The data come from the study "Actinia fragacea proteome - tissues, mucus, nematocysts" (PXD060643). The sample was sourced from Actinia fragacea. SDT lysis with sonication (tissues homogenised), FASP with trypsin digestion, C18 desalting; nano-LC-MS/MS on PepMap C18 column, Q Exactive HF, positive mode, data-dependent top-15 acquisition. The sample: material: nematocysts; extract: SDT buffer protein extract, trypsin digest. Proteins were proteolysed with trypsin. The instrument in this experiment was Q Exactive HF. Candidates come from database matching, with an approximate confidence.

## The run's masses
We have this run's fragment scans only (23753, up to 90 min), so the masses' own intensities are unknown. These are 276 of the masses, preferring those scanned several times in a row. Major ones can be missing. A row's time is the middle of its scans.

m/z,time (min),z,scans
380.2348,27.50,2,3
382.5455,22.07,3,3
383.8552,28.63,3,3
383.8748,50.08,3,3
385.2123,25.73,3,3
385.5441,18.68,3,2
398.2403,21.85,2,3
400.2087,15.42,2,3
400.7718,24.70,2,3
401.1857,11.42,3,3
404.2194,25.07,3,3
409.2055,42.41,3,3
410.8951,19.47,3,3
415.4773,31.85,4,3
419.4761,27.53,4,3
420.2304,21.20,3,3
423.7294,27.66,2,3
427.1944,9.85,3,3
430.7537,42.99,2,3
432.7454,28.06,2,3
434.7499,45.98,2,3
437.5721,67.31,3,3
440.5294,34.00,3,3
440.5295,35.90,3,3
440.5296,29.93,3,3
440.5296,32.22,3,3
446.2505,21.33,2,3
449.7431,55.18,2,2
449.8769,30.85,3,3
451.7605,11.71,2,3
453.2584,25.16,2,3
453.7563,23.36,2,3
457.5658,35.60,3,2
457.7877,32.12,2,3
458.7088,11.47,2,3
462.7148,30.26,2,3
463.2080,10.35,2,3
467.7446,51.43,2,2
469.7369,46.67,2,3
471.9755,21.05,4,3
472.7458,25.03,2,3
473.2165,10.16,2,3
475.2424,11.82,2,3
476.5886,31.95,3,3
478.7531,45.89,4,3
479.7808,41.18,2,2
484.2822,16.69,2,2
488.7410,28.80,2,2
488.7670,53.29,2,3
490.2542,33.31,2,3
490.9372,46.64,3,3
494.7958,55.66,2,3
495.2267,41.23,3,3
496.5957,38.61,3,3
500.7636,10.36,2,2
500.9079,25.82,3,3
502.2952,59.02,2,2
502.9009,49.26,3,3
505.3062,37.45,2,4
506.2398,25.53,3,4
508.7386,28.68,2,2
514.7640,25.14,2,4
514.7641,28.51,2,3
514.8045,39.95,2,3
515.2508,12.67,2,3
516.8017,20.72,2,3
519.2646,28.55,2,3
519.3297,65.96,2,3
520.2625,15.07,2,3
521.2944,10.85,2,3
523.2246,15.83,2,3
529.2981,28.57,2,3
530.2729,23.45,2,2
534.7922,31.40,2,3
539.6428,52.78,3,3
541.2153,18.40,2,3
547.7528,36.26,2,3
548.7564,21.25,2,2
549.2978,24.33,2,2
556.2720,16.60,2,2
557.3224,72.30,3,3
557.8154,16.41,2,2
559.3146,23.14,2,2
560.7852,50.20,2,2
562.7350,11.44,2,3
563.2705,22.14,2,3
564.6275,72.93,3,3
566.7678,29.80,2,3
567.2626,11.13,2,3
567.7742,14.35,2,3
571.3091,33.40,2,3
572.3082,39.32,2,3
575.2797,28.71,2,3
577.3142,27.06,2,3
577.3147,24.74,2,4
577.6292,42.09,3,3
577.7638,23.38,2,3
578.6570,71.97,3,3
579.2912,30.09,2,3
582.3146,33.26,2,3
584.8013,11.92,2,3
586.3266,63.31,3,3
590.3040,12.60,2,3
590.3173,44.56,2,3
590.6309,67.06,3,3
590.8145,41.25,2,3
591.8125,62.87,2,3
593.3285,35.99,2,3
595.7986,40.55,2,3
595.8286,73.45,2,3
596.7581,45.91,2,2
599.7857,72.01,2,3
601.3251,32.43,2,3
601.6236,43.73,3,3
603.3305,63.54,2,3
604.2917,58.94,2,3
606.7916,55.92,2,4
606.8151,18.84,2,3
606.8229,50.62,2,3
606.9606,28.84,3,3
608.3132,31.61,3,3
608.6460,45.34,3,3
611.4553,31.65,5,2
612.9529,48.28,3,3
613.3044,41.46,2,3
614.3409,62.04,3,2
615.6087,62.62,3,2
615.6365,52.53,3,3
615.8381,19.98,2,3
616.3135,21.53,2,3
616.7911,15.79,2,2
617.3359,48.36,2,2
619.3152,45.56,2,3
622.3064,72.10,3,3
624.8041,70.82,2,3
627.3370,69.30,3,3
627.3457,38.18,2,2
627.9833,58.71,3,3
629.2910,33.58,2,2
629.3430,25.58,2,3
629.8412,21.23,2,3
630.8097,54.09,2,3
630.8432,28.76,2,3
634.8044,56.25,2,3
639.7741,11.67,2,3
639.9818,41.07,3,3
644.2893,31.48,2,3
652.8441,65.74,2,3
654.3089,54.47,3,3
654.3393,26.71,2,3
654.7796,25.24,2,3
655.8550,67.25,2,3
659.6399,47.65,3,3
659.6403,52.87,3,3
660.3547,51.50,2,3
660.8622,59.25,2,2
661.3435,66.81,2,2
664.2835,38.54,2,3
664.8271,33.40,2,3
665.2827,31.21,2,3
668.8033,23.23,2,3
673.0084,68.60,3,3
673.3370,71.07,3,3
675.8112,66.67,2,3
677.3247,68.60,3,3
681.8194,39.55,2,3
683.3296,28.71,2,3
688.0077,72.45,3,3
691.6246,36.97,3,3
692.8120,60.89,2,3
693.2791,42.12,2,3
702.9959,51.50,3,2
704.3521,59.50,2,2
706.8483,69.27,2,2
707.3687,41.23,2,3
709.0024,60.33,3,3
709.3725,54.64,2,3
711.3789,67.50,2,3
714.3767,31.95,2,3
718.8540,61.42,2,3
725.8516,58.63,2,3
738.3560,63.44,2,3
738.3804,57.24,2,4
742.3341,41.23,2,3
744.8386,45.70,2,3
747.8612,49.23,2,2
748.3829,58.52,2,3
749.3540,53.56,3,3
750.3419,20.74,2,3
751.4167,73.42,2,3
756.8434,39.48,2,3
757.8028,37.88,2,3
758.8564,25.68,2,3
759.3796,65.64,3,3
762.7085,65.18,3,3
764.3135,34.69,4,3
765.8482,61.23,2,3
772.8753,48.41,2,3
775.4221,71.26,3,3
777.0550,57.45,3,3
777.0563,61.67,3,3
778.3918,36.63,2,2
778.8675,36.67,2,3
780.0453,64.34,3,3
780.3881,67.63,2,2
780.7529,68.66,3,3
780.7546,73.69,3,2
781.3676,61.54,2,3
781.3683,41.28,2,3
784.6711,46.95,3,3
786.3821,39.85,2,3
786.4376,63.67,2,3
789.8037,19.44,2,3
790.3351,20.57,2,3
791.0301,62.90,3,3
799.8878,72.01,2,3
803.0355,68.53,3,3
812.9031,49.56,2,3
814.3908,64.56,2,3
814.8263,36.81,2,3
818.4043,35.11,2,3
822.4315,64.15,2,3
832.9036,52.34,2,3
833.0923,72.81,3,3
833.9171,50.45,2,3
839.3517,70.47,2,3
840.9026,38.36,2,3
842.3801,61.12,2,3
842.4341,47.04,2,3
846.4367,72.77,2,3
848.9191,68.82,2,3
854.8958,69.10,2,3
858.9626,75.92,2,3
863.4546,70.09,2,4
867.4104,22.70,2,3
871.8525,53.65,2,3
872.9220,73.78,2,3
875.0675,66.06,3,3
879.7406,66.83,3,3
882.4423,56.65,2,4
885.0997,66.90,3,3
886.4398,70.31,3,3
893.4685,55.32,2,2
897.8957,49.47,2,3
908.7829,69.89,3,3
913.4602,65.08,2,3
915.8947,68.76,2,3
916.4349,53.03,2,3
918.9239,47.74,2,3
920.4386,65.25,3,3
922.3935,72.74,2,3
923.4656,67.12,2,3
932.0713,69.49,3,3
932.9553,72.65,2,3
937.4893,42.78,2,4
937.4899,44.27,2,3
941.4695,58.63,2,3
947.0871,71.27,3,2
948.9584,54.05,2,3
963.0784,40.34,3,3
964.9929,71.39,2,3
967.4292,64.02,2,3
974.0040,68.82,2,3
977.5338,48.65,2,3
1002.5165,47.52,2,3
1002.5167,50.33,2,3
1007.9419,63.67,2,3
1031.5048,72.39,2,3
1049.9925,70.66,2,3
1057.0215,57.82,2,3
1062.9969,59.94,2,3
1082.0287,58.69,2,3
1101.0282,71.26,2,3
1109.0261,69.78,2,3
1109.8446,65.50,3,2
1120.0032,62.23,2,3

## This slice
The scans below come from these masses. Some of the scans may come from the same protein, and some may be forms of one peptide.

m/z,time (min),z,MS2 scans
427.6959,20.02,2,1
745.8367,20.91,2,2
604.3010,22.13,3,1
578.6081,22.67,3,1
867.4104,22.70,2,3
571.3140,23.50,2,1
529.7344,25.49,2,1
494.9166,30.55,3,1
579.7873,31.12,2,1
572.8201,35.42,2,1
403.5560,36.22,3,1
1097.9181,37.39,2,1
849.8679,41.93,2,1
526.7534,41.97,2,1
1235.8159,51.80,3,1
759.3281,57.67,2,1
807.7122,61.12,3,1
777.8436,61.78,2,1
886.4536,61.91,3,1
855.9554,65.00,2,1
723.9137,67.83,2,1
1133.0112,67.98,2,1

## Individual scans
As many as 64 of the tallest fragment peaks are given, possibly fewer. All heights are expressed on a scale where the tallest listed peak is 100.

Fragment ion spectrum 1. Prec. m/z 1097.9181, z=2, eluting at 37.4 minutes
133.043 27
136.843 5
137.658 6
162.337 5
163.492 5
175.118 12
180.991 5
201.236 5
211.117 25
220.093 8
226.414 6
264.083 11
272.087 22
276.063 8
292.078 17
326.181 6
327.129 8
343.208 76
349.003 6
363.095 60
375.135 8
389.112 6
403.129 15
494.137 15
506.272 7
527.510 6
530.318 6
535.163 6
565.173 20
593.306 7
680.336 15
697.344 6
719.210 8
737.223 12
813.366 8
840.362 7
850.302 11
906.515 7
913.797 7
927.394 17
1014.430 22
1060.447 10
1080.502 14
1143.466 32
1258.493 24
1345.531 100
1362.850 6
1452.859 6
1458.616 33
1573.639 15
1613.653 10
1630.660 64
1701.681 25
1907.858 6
Top hit: SDC[Carbamidomethyl]MAGDISDESSC[Carbamidomethyl]SSYPAR
ID confidence: 0.99
Assignments:
| m/z | ion |
|---|---|
| 133.043 | immonium C(cam) |
| 175.118 | y1 |
| 264.083 | internal C[Carbamidomethyl]M-28 |
| 276.063 | internal DC[Carbamidomethyl] |
| 292.078 | internal C[Carbamidomethyl]M |
| 326.181 | y3-17 |
| 343.208 | y3 |
| 363.095 | b3 |
| 375.135 | internal MAGD |
| 494.137 | b4 |
| 506.272 | y4 |
| 565.173 | b5 |
| 593.306 | y5 |
| 680.336 | y6 |
| 719.210 | b7-18 |
| 737.223 | b7 |
| 840.362 | y7 |
| 850.302 | b8 |
| 927.394 | y8 |
| 1014.430 | y9 |
| 1143.466 | y10 |
| 1258.493 | y11 |
| 1345.531 | y12 |
| 1458.616 | y13 |
| 1573.639 | y14 |
| 1613.653 | y15-17 |
| 1630.660 | y15 |
| 1701.681 | y16 |

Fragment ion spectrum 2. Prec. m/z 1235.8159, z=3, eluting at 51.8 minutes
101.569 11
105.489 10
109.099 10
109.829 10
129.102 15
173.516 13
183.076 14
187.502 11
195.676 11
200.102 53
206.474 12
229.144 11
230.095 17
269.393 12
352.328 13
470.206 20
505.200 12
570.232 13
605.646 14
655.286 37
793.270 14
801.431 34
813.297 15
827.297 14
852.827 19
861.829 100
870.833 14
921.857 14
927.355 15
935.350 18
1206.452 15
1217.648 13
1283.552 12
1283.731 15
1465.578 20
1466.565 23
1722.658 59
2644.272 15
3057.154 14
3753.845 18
Top hit: AQLC[Carbamidomethyl]NFKDDC[Carbamidomethyl]GDNSDELPC[Carbamidomethyl]GTTC[Carbamidomethyl]DFEGQC[Carbamidomethyl]YK via the M+1 peak
ID confidence: 0.90
Assignments:
| m/z | ion |
|---|---|
| 129.102 | y1-18 |
| 183.076 | b2-17 |
| 200.102 | b2 |
| 470.206 | y3 |
| 570.232 | b5-17 |
| 655.286 | y5 |
| 813.297 | y13^2+ |
| 852.827 | y14-18^2+ |
| 861.829 | y14^2+ |
| 870.833 | b15^2+ |
| 935.350 | b16^2+ |
| 1206.452 | y9 |
| 1465.578 | y12 |
| 1722.658 | y14 |

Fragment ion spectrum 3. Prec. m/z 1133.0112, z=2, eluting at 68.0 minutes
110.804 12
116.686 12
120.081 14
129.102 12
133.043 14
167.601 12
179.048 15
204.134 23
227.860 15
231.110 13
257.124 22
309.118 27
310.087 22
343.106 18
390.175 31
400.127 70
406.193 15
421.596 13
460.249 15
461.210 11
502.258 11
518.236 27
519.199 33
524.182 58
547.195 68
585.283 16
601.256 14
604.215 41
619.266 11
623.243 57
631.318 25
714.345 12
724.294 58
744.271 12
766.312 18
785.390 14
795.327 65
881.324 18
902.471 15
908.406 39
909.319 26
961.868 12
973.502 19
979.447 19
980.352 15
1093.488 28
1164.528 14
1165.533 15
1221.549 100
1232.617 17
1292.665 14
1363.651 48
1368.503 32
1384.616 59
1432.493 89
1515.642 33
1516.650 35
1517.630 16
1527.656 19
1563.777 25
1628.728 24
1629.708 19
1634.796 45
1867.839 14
Top hit: FTTESALMYGANALATGC[Carbamidomethyl]SDGK
ID confidence: 0.99
Assignments:
| m/z | ion |
|---|---|
| 120.081 | immonium F |
| 129.102 | y1-18 |
| 133.043 | immonium C(cam) |
| 204.134 | y2 |
| 231.110 | b2-18 |
| 257.124 | internal ANA |
| 406.193 | y4 |
| 619.266 | b6-18 |
| 623.243 | y6 |
| 724.294 | y7 |
| 795.327 | y8 |
| 908.406 | y9 |
| 979.447 | y10 |
| 1093.488 | y11 |
| 1164.528 | y12 |
| 1165.533 | y12 M+1 |
| 1221.549 | y13 |
| 1384.616 | y14 |
| 1515.642 | y15 |
| 1516.650 | y15 M+1 |
| 1628.728 | y16 |

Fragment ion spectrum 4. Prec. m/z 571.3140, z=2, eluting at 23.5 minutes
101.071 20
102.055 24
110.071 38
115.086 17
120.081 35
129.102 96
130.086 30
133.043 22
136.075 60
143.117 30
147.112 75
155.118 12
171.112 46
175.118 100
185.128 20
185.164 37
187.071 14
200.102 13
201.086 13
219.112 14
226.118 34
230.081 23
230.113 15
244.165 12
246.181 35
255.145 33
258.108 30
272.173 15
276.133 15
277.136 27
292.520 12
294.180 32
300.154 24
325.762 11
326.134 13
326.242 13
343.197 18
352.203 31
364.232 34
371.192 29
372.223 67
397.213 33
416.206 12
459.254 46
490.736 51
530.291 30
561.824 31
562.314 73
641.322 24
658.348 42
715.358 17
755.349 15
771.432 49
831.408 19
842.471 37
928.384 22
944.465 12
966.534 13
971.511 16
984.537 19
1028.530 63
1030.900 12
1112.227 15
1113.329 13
Top hit: LGEALQASPQK
ID confidence: 0.99
Assignments:
| m/z | ion |
|---|---|
| 101.071 | immonium Q |
| 102.055 | immonium E |
| 129.102 | y1-18 |
| 130.086 | y1-17 |
| 143.117 | a2 |
| 147.112 | y1 |
| 171.112 | b2 |
| 258.108 | internal GEA |
| 300.154 | b3 |
| 343.197 | a4 |
| 371.192 | b4 |
| 372.223 | y3 |
| 459.254 | y4 |
| 530.291 | y5 |
| 641.322 | y6-17 |
| 658.348 | y6 |
| 771.432 | y7 |
| 842.471 | y8 |
| 971.511 | y9 |
| 1028.530 | y10 |

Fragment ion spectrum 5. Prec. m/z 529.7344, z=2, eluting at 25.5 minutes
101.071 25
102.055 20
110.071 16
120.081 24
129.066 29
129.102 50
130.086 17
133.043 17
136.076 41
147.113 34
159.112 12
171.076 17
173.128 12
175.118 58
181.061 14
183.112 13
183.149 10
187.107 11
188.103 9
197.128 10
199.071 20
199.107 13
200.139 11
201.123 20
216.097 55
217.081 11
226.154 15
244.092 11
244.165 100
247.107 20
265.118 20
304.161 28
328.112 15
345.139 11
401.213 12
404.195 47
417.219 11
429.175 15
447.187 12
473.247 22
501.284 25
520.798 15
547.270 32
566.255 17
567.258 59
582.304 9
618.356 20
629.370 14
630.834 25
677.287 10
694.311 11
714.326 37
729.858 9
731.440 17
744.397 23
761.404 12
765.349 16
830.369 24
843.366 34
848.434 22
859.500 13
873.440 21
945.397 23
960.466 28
Top hit: TNEFYC[Carbamidomethyl]PK
ID confidence: 0.99
Assignments:
| m/z | ion |
|---|---|
| 102.055 | immonium E |
| 120.081 | immonium F |
| 129.102 | y1-18 |
| 130.086 | y1-17 |
| 133.043 | immonium C(cam) |
| 136.076 | immonium Y |
| 147.113 | y1 |
| 188.103 | a2 |
| 199.071 | b2-17 |
| 216.097 | b2 |
| 226.154 | y2-18 |
| 244.165 | y2 |
| 328.112 | b3-17 |
| 345.139 | b3 |
| 404.195 | y3 |
| 567.258 | y4 |
| 714.326 | y5 |
| 843.366 | y6 |
Probable co-eluting peptide: VSEDVLNQR (2+, m/z 530.28): y1 175.118, b2 187.107, y3 417.219, y5 629.370, y6 744.397, y7 873.440, y8 960.466

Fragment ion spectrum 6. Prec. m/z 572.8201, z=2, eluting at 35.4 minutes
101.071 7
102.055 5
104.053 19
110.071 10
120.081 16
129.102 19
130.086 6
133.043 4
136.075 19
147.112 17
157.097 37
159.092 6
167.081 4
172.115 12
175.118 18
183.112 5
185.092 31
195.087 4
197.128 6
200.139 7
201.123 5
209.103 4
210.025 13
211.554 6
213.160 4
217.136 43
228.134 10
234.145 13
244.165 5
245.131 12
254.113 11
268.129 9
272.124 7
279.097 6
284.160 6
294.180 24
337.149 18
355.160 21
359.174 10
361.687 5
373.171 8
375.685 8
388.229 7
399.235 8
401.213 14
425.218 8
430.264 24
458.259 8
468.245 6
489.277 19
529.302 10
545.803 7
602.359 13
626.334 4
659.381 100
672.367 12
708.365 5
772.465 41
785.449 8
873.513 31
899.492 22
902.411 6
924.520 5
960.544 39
Top hit: MLNLNQPVSK via the M+1 peak
ID confidence: 0.90
Assignments:
| m/z | ion |
|---|---|
| 101.071 | immonium Q |
| 104.053 | immonium M |
| 129.102 | y1-18 |
| 130.086 | y1-17 |
| 147.112 | y1 |
| 217.136 | a2 |
| 234.145 | y2 |
| 245.131 | b2 |
| 284.160 | internal PVS |
| 359.174 | b3 |
| 430.264 | y4 |
| 672.367 | y6 |
| 785.449 | y7 |
| 899.492 | y8 |

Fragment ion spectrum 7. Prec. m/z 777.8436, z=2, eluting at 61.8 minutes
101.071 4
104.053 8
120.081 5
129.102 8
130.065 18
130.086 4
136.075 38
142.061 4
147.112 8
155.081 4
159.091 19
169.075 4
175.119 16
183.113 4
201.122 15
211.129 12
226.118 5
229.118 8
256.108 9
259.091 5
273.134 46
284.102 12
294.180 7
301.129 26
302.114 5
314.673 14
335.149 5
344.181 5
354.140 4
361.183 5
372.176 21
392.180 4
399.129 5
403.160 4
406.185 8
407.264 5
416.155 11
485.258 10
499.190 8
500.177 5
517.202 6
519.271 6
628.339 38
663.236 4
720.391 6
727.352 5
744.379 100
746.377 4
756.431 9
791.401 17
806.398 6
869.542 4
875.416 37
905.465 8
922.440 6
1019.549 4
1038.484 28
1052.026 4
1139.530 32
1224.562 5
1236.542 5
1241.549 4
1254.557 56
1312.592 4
Top hit: NWDTYMPQLAC[Carbamidomethyl]R
ID confidence: 0.99
Assignments:
| m/z | ion |
|---|---|
| 101.071 | immonium Q |
| 104.053 | immonium M |
| 136.075 | immonium Y |
| 159.091 | immonium W |
| 175.119 | y1 |
| 226.118 | internal PQ |
| 273.134 | a2 |
| 284.102 | b2-17 |
| 301.129 | b2 |
| 302.114 | internal WD |
| 335.149 | y2 |
| 399.129 | b3-17 |
| 403.160 | internal WDT |
| 406.185 | y3 |
| 416.155 | b3 |
| 499.190 | b4-18 |
| 500.177 | b4-17 |
| 517.202 | b4 |
| 519.271 | y4 |
| 663.236 | b5-17 |
| 727.352 | y6-17 |
| 744.379 | y6 |
| 875.416 | y7 |
| 1038.484 | y8 |
| 1139.530 | y9 |
| 1236.542 | y10-18 |
| 1254.557 | y10 |
Probable co-eluting peptide: KDLYANTVLSGGSTMYPGIADR (3+, m/z 777.05): y3 361.183, y6 628.339, y7 791.401, b7 806.398, b8 905.465, y8 922.440, y12 1224.562

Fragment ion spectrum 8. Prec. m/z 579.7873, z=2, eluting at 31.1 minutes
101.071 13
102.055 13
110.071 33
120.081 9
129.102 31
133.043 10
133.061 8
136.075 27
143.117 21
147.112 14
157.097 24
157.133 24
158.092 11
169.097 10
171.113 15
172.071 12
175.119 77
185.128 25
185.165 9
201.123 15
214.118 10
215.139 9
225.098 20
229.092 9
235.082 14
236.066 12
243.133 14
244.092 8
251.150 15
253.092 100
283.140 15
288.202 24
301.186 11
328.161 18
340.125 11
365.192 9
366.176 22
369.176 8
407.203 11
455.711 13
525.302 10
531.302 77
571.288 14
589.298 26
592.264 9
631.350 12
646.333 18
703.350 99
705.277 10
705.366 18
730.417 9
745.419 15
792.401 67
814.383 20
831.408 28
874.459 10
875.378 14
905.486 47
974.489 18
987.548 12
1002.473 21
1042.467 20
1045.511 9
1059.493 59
Top hit: VGGNQGDGWIR
ID confidence: 0.99
Assignments:
| m/z | ion |
|---|---|
| 101.071 | immonium Q |
| 129.102 | a2 |
| 157.097 | b2 |
| 158.092 | y1-17 |
| 175.119 | y1 |
| 214.118 | b3 |
| 229.092 | internal GGN |
| 288.202 | y2 |
| 328.161 | b4 |
| 407.203 | y7-18^2+ |
| 531.302 | y4 |
| 646.333 | y5 |
| 703.350 | y6 |
| 814.383 | y7-17 |
| 831.408 | y7 |
| 1002.473 | y9 |
| 1042.467 | y10-17 |
| 1059.493 | y10 |

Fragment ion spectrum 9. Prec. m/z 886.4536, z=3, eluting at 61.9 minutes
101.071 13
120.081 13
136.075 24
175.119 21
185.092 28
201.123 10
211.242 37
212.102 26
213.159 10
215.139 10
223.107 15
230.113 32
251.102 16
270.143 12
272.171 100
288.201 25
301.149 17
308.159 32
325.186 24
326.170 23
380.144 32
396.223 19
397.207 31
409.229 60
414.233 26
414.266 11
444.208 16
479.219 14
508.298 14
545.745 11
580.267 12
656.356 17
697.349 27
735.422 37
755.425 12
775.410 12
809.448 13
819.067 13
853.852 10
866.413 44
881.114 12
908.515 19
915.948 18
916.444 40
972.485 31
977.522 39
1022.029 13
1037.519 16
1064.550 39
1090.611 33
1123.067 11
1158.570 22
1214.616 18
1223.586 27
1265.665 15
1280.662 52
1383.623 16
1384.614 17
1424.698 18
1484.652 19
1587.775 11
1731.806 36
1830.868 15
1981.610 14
Top hit: QTLASNVLVGSYC[Carbamidomethyl]SLSNQGGLVHPR
ID confidence: 0.98
Assignments:
| m/z | ion |
|---|---|
| 101.071 | a1 |
| 136.075 | immonium Y |
| 175.119 | y1 |
| 201.123 | internal SL |
| 212.102 | b2-18 |
| 213.159 | internal VL |
| 215.139 | internal TL |
| 223.107 | internal SY-28 |
| 230.113 | b2 |
| 251.102 | internal SY |
| 272.171 | y2 |
| 301.149 | internal SNV |
| 325.186 | b3-18 |
| 326.170 | b3-17 |
| 396.223 | b4-18 |
| 397.207 | b4-17 |
| 409.229 | y3 |
| 414.233 | b4 |
| 508.298 | y4 |
| 697.349 | b7-17 |
| 735.422 | y7 |
| 809.448 | b8-18 |
| 866.413 | y16^2+ |
| 908.515 | b9-18 |
| 915.948 | y17^2+ |
| 972.485 | y18^2+ |
| 977.522 | y9 |
| 1022.029 | y19^2+ |
| 1064.550 | y10 |
| 1214.616 | y23^2+ |
| 1424.698 | y13 |
| 1587.775 | y14 |
| 1731.806 | y16 |
| 1830.868 | y17 |

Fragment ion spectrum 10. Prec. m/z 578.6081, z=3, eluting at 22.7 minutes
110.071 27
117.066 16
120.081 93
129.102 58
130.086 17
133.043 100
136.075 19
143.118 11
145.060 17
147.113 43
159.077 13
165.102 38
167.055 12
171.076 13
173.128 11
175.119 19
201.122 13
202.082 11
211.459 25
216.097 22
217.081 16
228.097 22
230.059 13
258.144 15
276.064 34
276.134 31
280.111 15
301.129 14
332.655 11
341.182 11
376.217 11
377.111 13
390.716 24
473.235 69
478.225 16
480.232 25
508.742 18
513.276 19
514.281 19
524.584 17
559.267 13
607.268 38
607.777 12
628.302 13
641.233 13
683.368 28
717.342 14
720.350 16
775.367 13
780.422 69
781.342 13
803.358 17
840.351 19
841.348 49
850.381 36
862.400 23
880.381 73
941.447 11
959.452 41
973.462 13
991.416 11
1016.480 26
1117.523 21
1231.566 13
Top hit: GSTGSLNTGPSFDHTQK
ID confidence: 0.99
Assignments:
| m/z | ion |
|---|---|
| 110.071 | immonium H |
| 117.066 | a2 |
| 120.081 | immonium F |
| 129.102 | y1-18 |
| 130.086 | y1-17 |
| 145.060 | b2 |
| 147.113 | y1 |
| 228.097 | b3-18 |
| 258.144 | y2-17 |
| 376.217 | y3 |
| 480.232 | y8^2+ |
| 508.742 | y9^2+ |
| 513.276 | y4 |
| 559.267 | y10^2+ |
| 607.777 | y11-17^2+ |
| 628.302 | y5 |
| 862.400 | y7 |
| 1016.480 | y9 |
| 1117.523 | y10 |
| 1231.566 | y11 |

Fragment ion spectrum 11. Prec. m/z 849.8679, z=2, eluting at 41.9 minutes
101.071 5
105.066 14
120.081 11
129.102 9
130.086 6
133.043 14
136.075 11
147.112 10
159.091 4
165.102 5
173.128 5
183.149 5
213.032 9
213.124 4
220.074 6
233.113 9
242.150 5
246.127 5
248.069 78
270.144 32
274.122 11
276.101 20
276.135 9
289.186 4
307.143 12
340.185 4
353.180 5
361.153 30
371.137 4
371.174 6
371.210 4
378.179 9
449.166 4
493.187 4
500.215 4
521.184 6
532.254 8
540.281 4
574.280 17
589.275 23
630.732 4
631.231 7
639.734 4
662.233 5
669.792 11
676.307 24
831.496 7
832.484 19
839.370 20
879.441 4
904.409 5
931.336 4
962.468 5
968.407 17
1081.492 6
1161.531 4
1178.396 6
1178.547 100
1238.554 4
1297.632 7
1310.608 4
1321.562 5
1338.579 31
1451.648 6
Top hit: SC[Carbamidomethyl]IC[Carbamidomethyl]PLEYSGPQC[Carbamidomethyl]K
ID confidence: 0.99
Assignments:
| m/z | ion |
|---|---|
| 101.071 | immonium Q |
| 129.102 | y1-18 |
| 130.086 | y1-17 |
| 133.043 | immonium C(cam) |
| 136.075 | immonium Y |
| 147.112 | y1 |
| 220.074 | a2 |
| 246.127 | internal C[Carbamidomethyl]I-28 |
| 248.069 | b2 |
| 274.122 | internal C[Carbamidomethyl]I |
| 307.143 | y2 |
| 340.185 | internal PLE |
| 361.153 | b3 |
| 371.174 | internal IC[Carbamidomethyl]P |
| 493.187 | a4 |
| 500.215 | internal C[Carbamidomethyl]PLE |
| 521.184 | b4 |
| 532.254 | y4 |
| 589.275 | y5 |
| 669.792 | y11^2+ |
| 676.307 | y6 |
| 839.370 | y7 |
| 968.407 | y8 |
| 1081.492 | y9 |
| 1161.531 | y10-17 |
| 1178.547 | y10 |
| 1321.562 | y11-17 |
| 1338.579 | y11 |

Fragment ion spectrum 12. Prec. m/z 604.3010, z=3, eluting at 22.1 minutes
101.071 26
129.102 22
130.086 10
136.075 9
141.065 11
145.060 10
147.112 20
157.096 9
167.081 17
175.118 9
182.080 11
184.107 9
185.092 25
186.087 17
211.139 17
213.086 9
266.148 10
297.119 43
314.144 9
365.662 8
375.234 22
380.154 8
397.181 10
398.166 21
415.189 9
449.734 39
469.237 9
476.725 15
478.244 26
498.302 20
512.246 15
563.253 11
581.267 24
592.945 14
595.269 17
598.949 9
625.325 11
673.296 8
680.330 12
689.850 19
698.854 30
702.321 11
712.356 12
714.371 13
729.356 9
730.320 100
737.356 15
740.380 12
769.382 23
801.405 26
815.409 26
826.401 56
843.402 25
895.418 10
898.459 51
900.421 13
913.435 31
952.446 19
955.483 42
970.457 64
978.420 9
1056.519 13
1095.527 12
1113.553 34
Top hit: QGQTPSVGTGPSTDHTLK
ID confidence: 0.99
Assignments:
| m/z | ion |
|---|---|
| 101.071 | a1 |
| 129.102 | y1-18 |
| 130.086 | y1-17 |
| 147.112 | y1 |
| 157.096 | internal VG |
| 167.081 | internal PS-18 |
| 185.092 | internal PS |
| 186.087 | b2 |
| 297.119 | b3-17 |
| 314.144 | b3 |
| 397.181 | b4-18 |
| 398.166 | b4-17 |
| 415.189 | b4 |
| 449.734 | y8^2+ |
| 469.237 | y9-18^2+ |
| 478.244 | y9^2+ |
| 498.302 | y4 |
| 512.246 | b5 |
| 581.267 | b6-18 |
| 680.330 | b7-18 |
| 689.850 | y14-18^2+ |
| 698.854 | y14^2+ |
| 714.371 | y6 |
| 737.356 | b8-18 |
| 740.380 | y15-18^2+ |
| 801.405 | y7 |
| 895.418 | b10-18 |
| 898.459 | y8 |
| 913.435 | b10 |
| 955.483 | y9 |
| 1056.519 | y10 |
| 1095.527 | y11-18 |
| 1113.553 | y11 |

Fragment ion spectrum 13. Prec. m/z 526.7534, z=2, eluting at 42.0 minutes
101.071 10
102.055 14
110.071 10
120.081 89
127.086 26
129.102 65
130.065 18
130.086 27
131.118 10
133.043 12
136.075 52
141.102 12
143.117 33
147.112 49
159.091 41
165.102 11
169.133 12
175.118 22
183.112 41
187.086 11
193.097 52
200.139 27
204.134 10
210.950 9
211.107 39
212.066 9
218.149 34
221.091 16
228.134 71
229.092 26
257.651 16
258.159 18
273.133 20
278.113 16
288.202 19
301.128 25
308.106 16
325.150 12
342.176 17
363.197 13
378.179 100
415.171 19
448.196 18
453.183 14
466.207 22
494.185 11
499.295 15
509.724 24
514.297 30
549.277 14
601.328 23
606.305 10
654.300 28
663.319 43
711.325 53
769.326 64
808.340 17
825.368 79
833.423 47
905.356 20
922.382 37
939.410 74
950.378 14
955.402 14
Top hit: INNWFC[Carbamidomethyl]AK
ID confidence: 0.99
Assignments:
| m/z | ion |
|---|---|
| 120.081 | immonium F |
| 129.102 | y1-18 |
| 130.086 | y1-17 |
| 133.043 | immonium C(cam) |
| 147.112 | y1 |
| 159.091 | immonium W |
| 200.139 | a2 |
| 211.107 | b2-17 |
| 218.149 | y2 |
| 228.134 | b2 |
| 229.092 | internal NN |
| 273.133 | internal NW-28 |
| 301.128 | internal NW |
| 308.106 | internal FC[Carbamidomethyl] |
| 325.150 | b3-17 |
| 342.176 | b3 |
| 378.179 | y3 |
| 415.171 | internal NNW |
| 448.196 | internal NWF |
| 494.185 | internal WFC[Carbamidomethyl] |
| 711.325 | y5 |
| 808.340 | y6-17 |
| 825.368 | y6 |
| 922.382 | y7-17 |
| 939.410 | y7 |

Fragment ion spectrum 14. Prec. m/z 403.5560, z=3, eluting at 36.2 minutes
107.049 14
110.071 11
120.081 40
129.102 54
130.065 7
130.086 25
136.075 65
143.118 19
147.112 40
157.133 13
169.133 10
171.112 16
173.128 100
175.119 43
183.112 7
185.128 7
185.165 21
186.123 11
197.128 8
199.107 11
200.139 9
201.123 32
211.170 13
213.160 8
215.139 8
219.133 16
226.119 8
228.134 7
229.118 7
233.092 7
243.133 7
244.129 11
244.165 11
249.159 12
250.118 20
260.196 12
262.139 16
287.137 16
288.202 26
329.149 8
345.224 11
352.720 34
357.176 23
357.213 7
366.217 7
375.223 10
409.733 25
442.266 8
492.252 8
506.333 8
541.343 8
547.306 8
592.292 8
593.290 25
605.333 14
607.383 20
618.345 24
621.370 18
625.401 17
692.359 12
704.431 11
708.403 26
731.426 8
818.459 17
Top hit: NYLSIDKIDK
ID confidence: 0.98
Assignments:
| m/z | ion |
|---|---|
| 129.102 | y1-18 |
| 130.086 | y1-17 |
| 136.075 | immonium Y |
| 147.112 | y1 |
| 244.129 | y2-18 |
| 250.118 | a2 |
| 262.139 | y2 |
| 357.213 | y3-18 |
| 366.217 | y6^2+ |
| 375.223 | y3 |
| 409.733 | y7^2+ |
| 618.345 | y5 |
| 731.426 | y6 |
| 818.459 | y7 |

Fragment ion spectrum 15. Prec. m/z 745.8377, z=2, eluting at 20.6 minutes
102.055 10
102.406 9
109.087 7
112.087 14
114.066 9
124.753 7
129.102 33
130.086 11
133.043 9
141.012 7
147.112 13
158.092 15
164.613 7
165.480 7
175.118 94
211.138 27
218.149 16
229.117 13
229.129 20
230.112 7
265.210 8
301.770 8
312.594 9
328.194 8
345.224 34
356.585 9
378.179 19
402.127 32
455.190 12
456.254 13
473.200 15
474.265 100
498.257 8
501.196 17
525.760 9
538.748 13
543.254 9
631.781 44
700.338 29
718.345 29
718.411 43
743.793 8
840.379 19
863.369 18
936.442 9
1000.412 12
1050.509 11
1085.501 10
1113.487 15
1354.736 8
Top hit: LDGEGRPDC[Carbamidomethyl]LC[Carbamidomethyl]AK
ID confidence: 0.98
Assignments:
| m/z | ion |
|---|---|
| 102.055 | immonium E |
| 112.087 | immonium R-17 |
| 129.102 | y1-18 |
| 130.086 | y1-17 |
| 133.043 | immonium C(cam) |
| 147.112 | y1 |
| 218.149 | y2 |
| 229.117 | b2 |
| 378.179 | y3 |
| 538.748 | y9^2+ |
| 631.781 | y11^2+ |
| 840.379 | b8 |
| 863.369 | y7 |
| 1000.412 | b9 |
| 1085.501 | a10 |
| 1113.487 | b10 |

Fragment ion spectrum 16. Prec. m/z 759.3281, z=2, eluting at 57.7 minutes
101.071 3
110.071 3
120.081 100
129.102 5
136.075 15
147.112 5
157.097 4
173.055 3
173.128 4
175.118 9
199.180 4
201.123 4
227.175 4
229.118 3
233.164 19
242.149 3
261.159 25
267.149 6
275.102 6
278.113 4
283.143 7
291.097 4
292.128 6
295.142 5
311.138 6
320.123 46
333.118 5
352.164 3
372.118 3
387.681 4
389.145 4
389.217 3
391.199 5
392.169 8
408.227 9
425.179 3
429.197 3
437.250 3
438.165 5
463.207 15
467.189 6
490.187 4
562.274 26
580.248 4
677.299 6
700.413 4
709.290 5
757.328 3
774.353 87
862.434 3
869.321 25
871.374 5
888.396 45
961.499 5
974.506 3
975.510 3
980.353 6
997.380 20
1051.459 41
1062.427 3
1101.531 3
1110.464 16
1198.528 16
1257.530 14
Top hit: DGFFYNPDVAGC[Carbamidomethyl]R
ID confidence: 0.99
Assignments:
| m/z | ion |
|---|---|
| 120.081 | immonium F |
| 136.075 | immonium Y |
| 173.055 | b2 |
| 175.118 | y1 |
| 267.149 | internal FF-28 |
| 278.113 | internal YN |
| 283.143 | internal FY-28 |
| 292.128 | a3 |
| 295.142 | internal FF |
| 311.138 | internal FY |
| 320.123 | b3 |
| 352.164 | internal GFF |
| 387.681 | y7^2+ |
| 392.169 | y3 |
| 425.179 | internal FYN |
| 463.207 | y4 |
| 467.189 | b4 |
| 562.274 | y5 |
| 677.299 | y6 |
| 757.328 | y7-17 |
| 774.353 | y7 |
| 871.374 | y8-17 |
| 888.396 | y8 |
| 1051.459 | y9 |
| 1198.528 | y10 |

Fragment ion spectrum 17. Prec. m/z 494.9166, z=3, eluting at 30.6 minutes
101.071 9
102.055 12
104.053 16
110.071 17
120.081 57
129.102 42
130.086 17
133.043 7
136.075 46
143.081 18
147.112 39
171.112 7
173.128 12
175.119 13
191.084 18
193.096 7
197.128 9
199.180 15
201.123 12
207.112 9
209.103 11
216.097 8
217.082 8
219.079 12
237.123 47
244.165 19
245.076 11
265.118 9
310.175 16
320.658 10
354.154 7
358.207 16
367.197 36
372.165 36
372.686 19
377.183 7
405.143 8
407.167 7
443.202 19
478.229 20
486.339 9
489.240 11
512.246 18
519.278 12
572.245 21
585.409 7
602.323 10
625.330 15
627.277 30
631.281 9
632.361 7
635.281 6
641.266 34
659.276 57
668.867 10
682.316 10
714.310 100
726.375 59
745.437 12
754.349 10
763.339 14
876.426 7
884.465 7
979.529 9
Top hit: GKYDFAAQINNNK
ID confidence: 0.90
Assignments:
| m/z | ion |
|---|---|
| 101.071 | immonium Q |
| 120.081 | immonium F |
| 129.102 | y1-18 |
| 130.086 | y1-17 |
| 136.075 | immonium Y |
| 147.112 | y1 |
| 377.183 | b7^2+ |
| 489.240 | y4 |
| 602.323 | y5 |
| 682.316 | b6 |

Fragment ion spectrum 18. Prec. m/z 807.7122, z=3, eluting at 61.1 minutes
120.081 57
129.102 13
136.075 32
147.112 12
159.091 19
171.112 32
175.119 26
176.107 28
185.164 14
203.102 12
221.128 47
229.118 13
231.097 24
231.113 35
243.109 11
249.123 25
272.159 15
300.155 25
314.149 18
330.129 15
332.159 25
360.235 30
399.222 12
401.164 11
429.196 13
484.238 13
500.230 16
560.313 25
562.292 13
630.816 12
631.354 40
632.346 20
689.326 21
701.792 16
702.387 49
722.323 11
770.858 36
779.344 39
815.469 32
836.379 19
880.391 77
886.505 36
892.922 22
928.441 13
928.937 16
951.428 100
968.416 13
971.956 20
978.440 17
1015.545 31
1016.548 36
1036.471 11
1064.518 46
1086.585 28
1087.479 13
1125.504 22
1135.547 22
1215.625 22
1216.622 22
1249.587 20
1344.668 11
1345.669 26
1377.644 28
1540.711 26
Compared with scan 3, the neutral mass is about 156.11 Da heavier. Shifted by that mass: that scan's y2 to 360.235 (y3 here), y4 to 562.292 (y5 here), y6 to 779.344 (y7 here), y7 to 880.391 (y8 here), y8 to 951.428 (y9 here).
Top hit: FTTESALMYGANALATGC[Carbamidomethyl]SDGKR
ID confidence: 0.99
Assignments:
| m/z | ion |
|---|---|
| 120.081 | immonium F |
| 136.075 | immonium Y |
| 175.119 | y1 |
| 203.102 | internal TT |
| 221.128 | a2 |
| 231.097 | internal TE |
| 231.113 | b2-18 |
| 243.109 | internal GAN |
| 249.123 | b2 |
| 272.159 | internal SAL |
| 332.159 | b3-18 |
| 360.235 | y3 |
| 562.292 | y5 |
| 689.326 | y14^2+ |
| 722.323 | y6 |
| 770.858 | y15^2+ |
| 779.344 | y7 |
| 836.379 | y16^2+ |
| 880.391 | y8 |
| 892.922 | y17^2+ |
| 928.441 | y18^2+ |
| 928.937 | y18^2+ M+1 |
| 951.428 | y9 |
| 971.956 | y19^2+ |
| 1036.471 | y20^2+ |
| 1064.518 | y10 |
| 1135.547 | y11 |
| 1249.587 | y12 |
| 1377.644 | y14 |
| 1540.711 | y15 |

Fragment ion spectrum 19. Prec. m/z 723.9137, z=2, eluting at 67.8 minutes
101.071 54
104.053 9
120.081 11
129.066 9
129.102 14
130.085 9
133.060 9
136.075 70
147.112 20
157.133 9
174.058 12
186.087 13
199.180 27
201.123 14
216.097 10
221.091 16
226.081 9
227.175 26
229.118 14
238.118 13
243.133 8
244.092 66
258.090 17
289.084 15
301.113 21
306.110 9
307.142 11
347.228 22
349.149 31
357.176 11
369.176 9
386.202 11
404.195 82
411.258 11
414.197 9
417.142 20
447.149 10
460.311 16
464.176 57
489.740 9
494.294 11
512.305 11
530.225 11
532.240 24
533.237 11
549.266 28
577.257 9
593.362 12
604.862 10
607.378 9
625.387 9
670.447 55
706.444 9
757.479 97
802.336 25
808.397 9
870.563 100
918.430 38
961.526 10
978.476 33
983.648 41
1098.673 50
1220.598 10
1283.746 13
Top hit: YGQDIISPLLTVK
ID confidence: 0.99
Assignments:
| m/z | ion |
|---|---|
| 101.071 | immonium Q |
| 129.102 | y1-18 |
| 130.085 | y1-17 |
| 136.075 | immonium Y |
| 147.112 | y1 |
| 186.087 | internal GQ |
| 199.180 | internal II-28 |
| 201.123 | internal IS |
| 216.097 | internal QD-28 |
| 221.091 | b2 |
| 227.175 | internal II |
| 229.118 | internal DI |
| 244.092 | internal QD |
| 301.113 | internal GQD |
| 347.228 | y3 |
| 349.149 | b3 |
| 357.176 | internal QDI |
| 411.258 | internal IISP |
| 414.197 | internal GQDI |
| 447.149 | b4-17 |
| 460.311 | y4 |
| 464.176 | b4 |
| 549.266 | a5 |
| 577.257 | b5 |
| 604.862 | y11-18^2+ |
| 670.447 | y6 |
| 757.479 | y7 |
| 870.563 | y8 |
| 983.648 | y9 |
| 1098.673 | y10 |
| 1283.746 | y12 |

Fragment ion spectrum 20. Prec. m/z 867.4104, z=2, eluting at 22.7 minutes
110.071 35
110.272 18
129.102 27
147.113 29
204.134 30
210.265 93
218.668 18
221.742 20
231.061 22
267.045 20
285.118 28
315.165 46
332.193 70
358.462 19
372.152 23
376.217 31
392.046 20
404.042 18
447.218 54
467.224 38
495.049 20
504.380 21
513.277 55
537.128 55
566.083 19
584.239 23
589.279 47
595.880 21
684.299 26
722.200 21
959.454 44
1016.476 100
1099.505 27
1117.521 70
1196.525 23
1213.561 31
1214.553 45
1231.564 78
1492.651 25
Same neutral mass as scan 10, in a different charge state and at about the same time. The peaks in common include that scan's y1, y3, y4, y9, y10 and y11.
Top hit: GSTGSLNTGPSFDHTQK
ID confidence: 0.90
Assignments:
| m/z | ion |
|---|---|
| 110.071 | immonium H |
| 129.102 | y1-18 |
| 147.113 | y1 |
| 285.118 | b4-18 |
| 315.165 | internal SLN |
| 372.152 | b5-18 |
| 376.217 | y3 |
| 513.277 | y4 |
| 1016.476 | y9 |
| 1099.505 | y10-18 |
| 1117.521 | y10 |
| 1213.561 | y11-18 |
| 1214.553 | y11-17 |
| 1231.564 | y11 |

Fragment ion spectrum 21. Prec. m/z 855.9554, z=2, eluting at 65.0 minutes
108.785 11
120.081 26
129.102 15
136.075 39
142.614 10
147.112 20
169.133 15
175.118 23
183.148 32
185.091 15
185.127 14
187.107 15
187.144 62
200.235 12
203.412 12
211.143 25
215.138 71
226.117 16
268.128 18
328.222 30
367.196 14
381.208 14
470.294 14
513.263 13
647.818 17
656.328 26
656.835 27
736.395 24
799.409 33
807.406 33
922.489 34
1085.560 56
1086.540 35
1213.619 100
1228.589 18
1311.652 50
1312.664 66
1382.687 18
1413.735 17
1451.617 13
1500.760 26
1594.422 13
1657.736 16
Top hit: IPSTVQYSVVFESVR
ID confidence: 0.99
Assignments:
| m/z | ion |
|---|---|
| 120.081 | immonium F |
| 136.075 | immonium Y |
| 175.118 | y1 |
| 183.148 | a2 |
| 185.091 | internal PS |
| 187.107 | internal SV |
| 211.143 | b2 |
| 381.208 | b4-18 |
| 513.263 | internal PSTVQ |
| 656.835 | y11^2+ |
| 736.395 | y6 |
| 799.409 | y14^2+ |
| 922.489 | y8 |
| 1085.560 | y9 |
| 1213.619 | y10 |
| 1312.664 | y11 |
| 1413.735 | y12 |
| 1500.760 | y13 |
Probable co-eluting peptide: TILAPQTNFYETLAK (2+, m/z 855.46): y1 147.112, b2 215.138, b3 328.222, y9 1086.540, y11 1311.652, y12 1382.687

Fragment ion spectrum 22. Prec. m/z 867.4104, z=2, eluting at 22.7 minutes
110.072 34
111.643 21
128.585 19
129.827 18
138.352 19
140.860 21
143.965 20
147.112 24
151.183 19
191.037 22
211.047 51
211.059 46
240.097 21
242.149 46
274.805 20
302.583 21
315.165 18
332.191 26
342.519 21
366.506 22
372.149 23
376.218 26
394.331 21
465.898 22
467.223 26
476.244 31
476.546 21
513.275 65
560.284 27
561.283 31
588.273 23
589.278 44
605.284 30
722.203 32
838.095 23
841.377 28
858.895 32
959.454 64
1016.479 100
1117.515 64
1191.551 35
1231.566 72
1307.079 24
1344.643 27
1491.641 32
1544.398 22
The same precursor as scan 20 and at about the same time. Shared peaks include that scan's y1, y3, y4, y9, y10 and y11.
Top hit: GSTGSLNTGPSFDHTQK
ID confidence: 0.99
Assignments:
| m/z | ion |
|---|---|
| 110.072 | immonium H |
| 147.112 | y1 |
| 315.165 | internal SLN |
| 372.149 | b5-18 |
| 376.218 | y3 |
| 513.275 | y4 |
| 858.895 | precursor-17^2+ |
| 959.454 | b11 |
| 1016.479 | y9 |
| 1117.515 | y10 |
| 1231.566 | y11 |
| 1344.643 | y12 |

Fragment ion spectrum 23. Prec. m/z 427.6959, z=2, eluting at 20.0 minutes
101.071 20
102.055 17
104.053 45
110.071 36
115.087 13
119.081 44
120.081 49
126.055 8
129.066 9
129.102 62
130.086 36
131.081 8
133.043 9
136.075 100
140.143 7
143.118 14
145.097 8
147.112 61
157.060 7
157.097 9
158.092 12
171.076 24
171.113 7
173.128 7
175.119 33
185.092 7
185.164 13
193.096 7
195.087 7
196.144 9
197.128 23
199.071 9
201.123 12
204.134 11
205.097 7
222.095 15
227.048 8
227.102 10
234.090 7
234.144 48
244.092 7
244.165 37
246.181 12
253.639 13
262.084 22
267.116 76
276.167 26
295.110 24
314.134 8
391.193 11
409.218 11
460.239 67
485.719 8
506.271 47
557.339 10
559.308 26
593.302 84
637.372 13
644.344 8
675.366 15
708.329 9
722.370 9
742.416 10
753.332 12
Top hit: TC[Carbamidomethyl]SPFSR
ID confidence: 0.95
Assignments:
| m/z | ion |
|---|---|
| 120.081 | immonium F |
| 133.043 | immonium C(cam) |
| 158.092 | y1-17 |
| 175.119 | y1 |
| 234.090 | a2 |
| 253.639 | y4^2+ |
| 262.084 | b2 |
| 409.218 | y3 |
| 506.271 | y4 |
| 593.302 | y5 |
| 753.332 | y6 |

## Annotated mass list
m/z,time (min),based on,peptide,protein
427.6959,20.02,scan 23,TC[Carbamidomethyl]SPFSR,Uncharacterized protein LOC116287487 isoform X1 (A0A6P8H3J9)
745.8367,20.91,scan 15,LDGEGRPDC[Carbamidomethyl]LC[Carbamidomethyl]AK,MAM and LDL-receptor class A domain-containing protein 2-like (A0A6P8I808)
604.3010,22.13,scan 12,QGQTPSVGTGPSTDHTLK,MAM and LDL-receptor class A domain-containing protein 2-like (A0A6P8I808)
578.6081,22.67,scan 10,GSTGSLNTGPSFDHTQK,MAM and LDL-receptor class A domain-containing protein 2-like (A0A6P8I808)
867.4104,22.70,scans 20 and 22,GSTGSLNTGPSFDHTQK,MAM and LDL-receptor class A domain-containing protein 2-like (A0A6P8I808)
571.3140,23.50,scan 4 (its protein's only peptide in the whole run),LGEALQASPQK,Uncharacterized protein LOC116292322 (A0A6P8HKN8) (rests on one peptide)
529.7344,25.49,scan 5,TNEFYC[Carbamidomethyl]PK,MAM and LDL-receptor class A domain-containing protein 2-like (A0A6P8I808)
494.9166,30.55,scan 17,GKYDFAAQINNNK,MAM and LDL-receptor class A domain-containing protein 2-like (A0A6P8I808)
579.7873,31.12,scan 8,VGGNQGDGWIR,MAM and LDL-receptor class A domain-containing protein 2-like (A0A6P8I808)
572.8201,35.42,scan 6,MLNLNQPVSK via the M+1 peak,Sec1 family domain-containing protein 1-like (A0A6P8HT79)
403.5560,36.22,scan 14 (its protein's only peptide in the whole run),NYLSIDKIDK,Endothelin-converting enzyme 1-like (A0A6P8HDV5) (rests on one peptide)
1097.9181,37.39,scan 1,SDC[Carbamidomethyl]MAGDISDESSC[Carbamidomethyl]SSYPAR,MAM and LDL-receptor class A domain-containing protein 2-like (A0A6P8I808)
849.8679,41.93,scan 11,SC[Carbamidomethyl]IC[Carbamidomethyl]PLEYSGPQC[Carbamidomethyl]K,MAM and LDL-receptor class A domain-containing protein 2-like (A0A6P8I808)
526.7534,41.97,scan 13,INNWFC[Carbamidomethyl]AK,MAM and LDL-receptor class A domain-containing protein 2-like (A0A6P8I808)
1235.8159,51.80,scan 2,AQLC[Carbamidomethyl]NFKDDC[Carbamidomethyl]GDNSDELPC[Carbamidomethyl]GTTC[Carbamidomethyl]DFEGQC[Carbamidomethyl]YK via the M+1 peak,MAM and LDL-receptor class A domain-containing protein 2-like (A0A6P8I808)
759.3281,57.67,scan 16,DGFFYNPDVAGC[Carbamidomethyl]R,MAM and LDL-receptor class A domain-containing protein 2-like (A0A6P8I808)
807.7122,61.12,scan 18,FTTESALMYGANALATGC[Carbamidomethyl]SDGKR,MAM and LDL-receptor class A domain-containing protein 2-like (A0A6P8I808)
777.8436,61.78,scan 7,NWDTYMPQLAC[Carbamidomethyl]R,Uncharacterized protein LOC116287487 isoform X1 (A0A6P8H3J9)
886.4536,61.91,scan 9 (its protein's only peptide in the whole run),QTLASNVLVGSYC[Carbamidomethyl]SLSNQGGLVHPR,Eukaryotic translation initiation factor 6 (A0A6P8HKQ6) (rests on one peptide)
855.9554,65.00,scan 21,IPSTVQYSVVFESVR,MAM and LDL-receptor class A domain-containing protein 2-like (A0A6P8I808)
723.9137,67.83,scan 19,YGQDIISPLLTVK,Sec1 family domain-containing protein 1-like (A0A6P8HT79)
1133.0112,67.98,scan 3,FTTESALMYGANALATGC[Carbamidomethyl]SDGK,MAM and LDL-receptor class A domain-containing protein 2-like (A0A6P8I808)

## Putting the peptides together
- Scans 1, 2, 3, 5, 8, 10, 11, 12, 13, 15, 16, 17, 18, 20, 21 and 22: 14 peptides of MAM and LDL-receptor class A domain-containing protein 2-like (LOC116297172, A0A6P8I808, Actinia tenebrosa). These scans cover residues 7415-7434, 7640-7670, 7687-7704, 8047-8054, 8225-8239, 8303-8319, 8633-8668, 8950-8973, 9089-9101, 9125-9132 and 9253-9266 of its 9520 residues.
- Scans 6 and 19: 2 peptides of Sec1 family domain-containing protein 1-like (LOC116294884, A0A6P8HT79, Actinia tenebrosa). These scans cover residues 16-25 and 41-53 of its 640 residues.
- Scans 7 and 23: 2 peptides of Uncharacterized protein LOC116287487 isoform X1 (LOC116287487, A0A6P8H3J9, Actinia tenebrosa). These scans cover residues 129-135 and 200-211 of its 432 residues.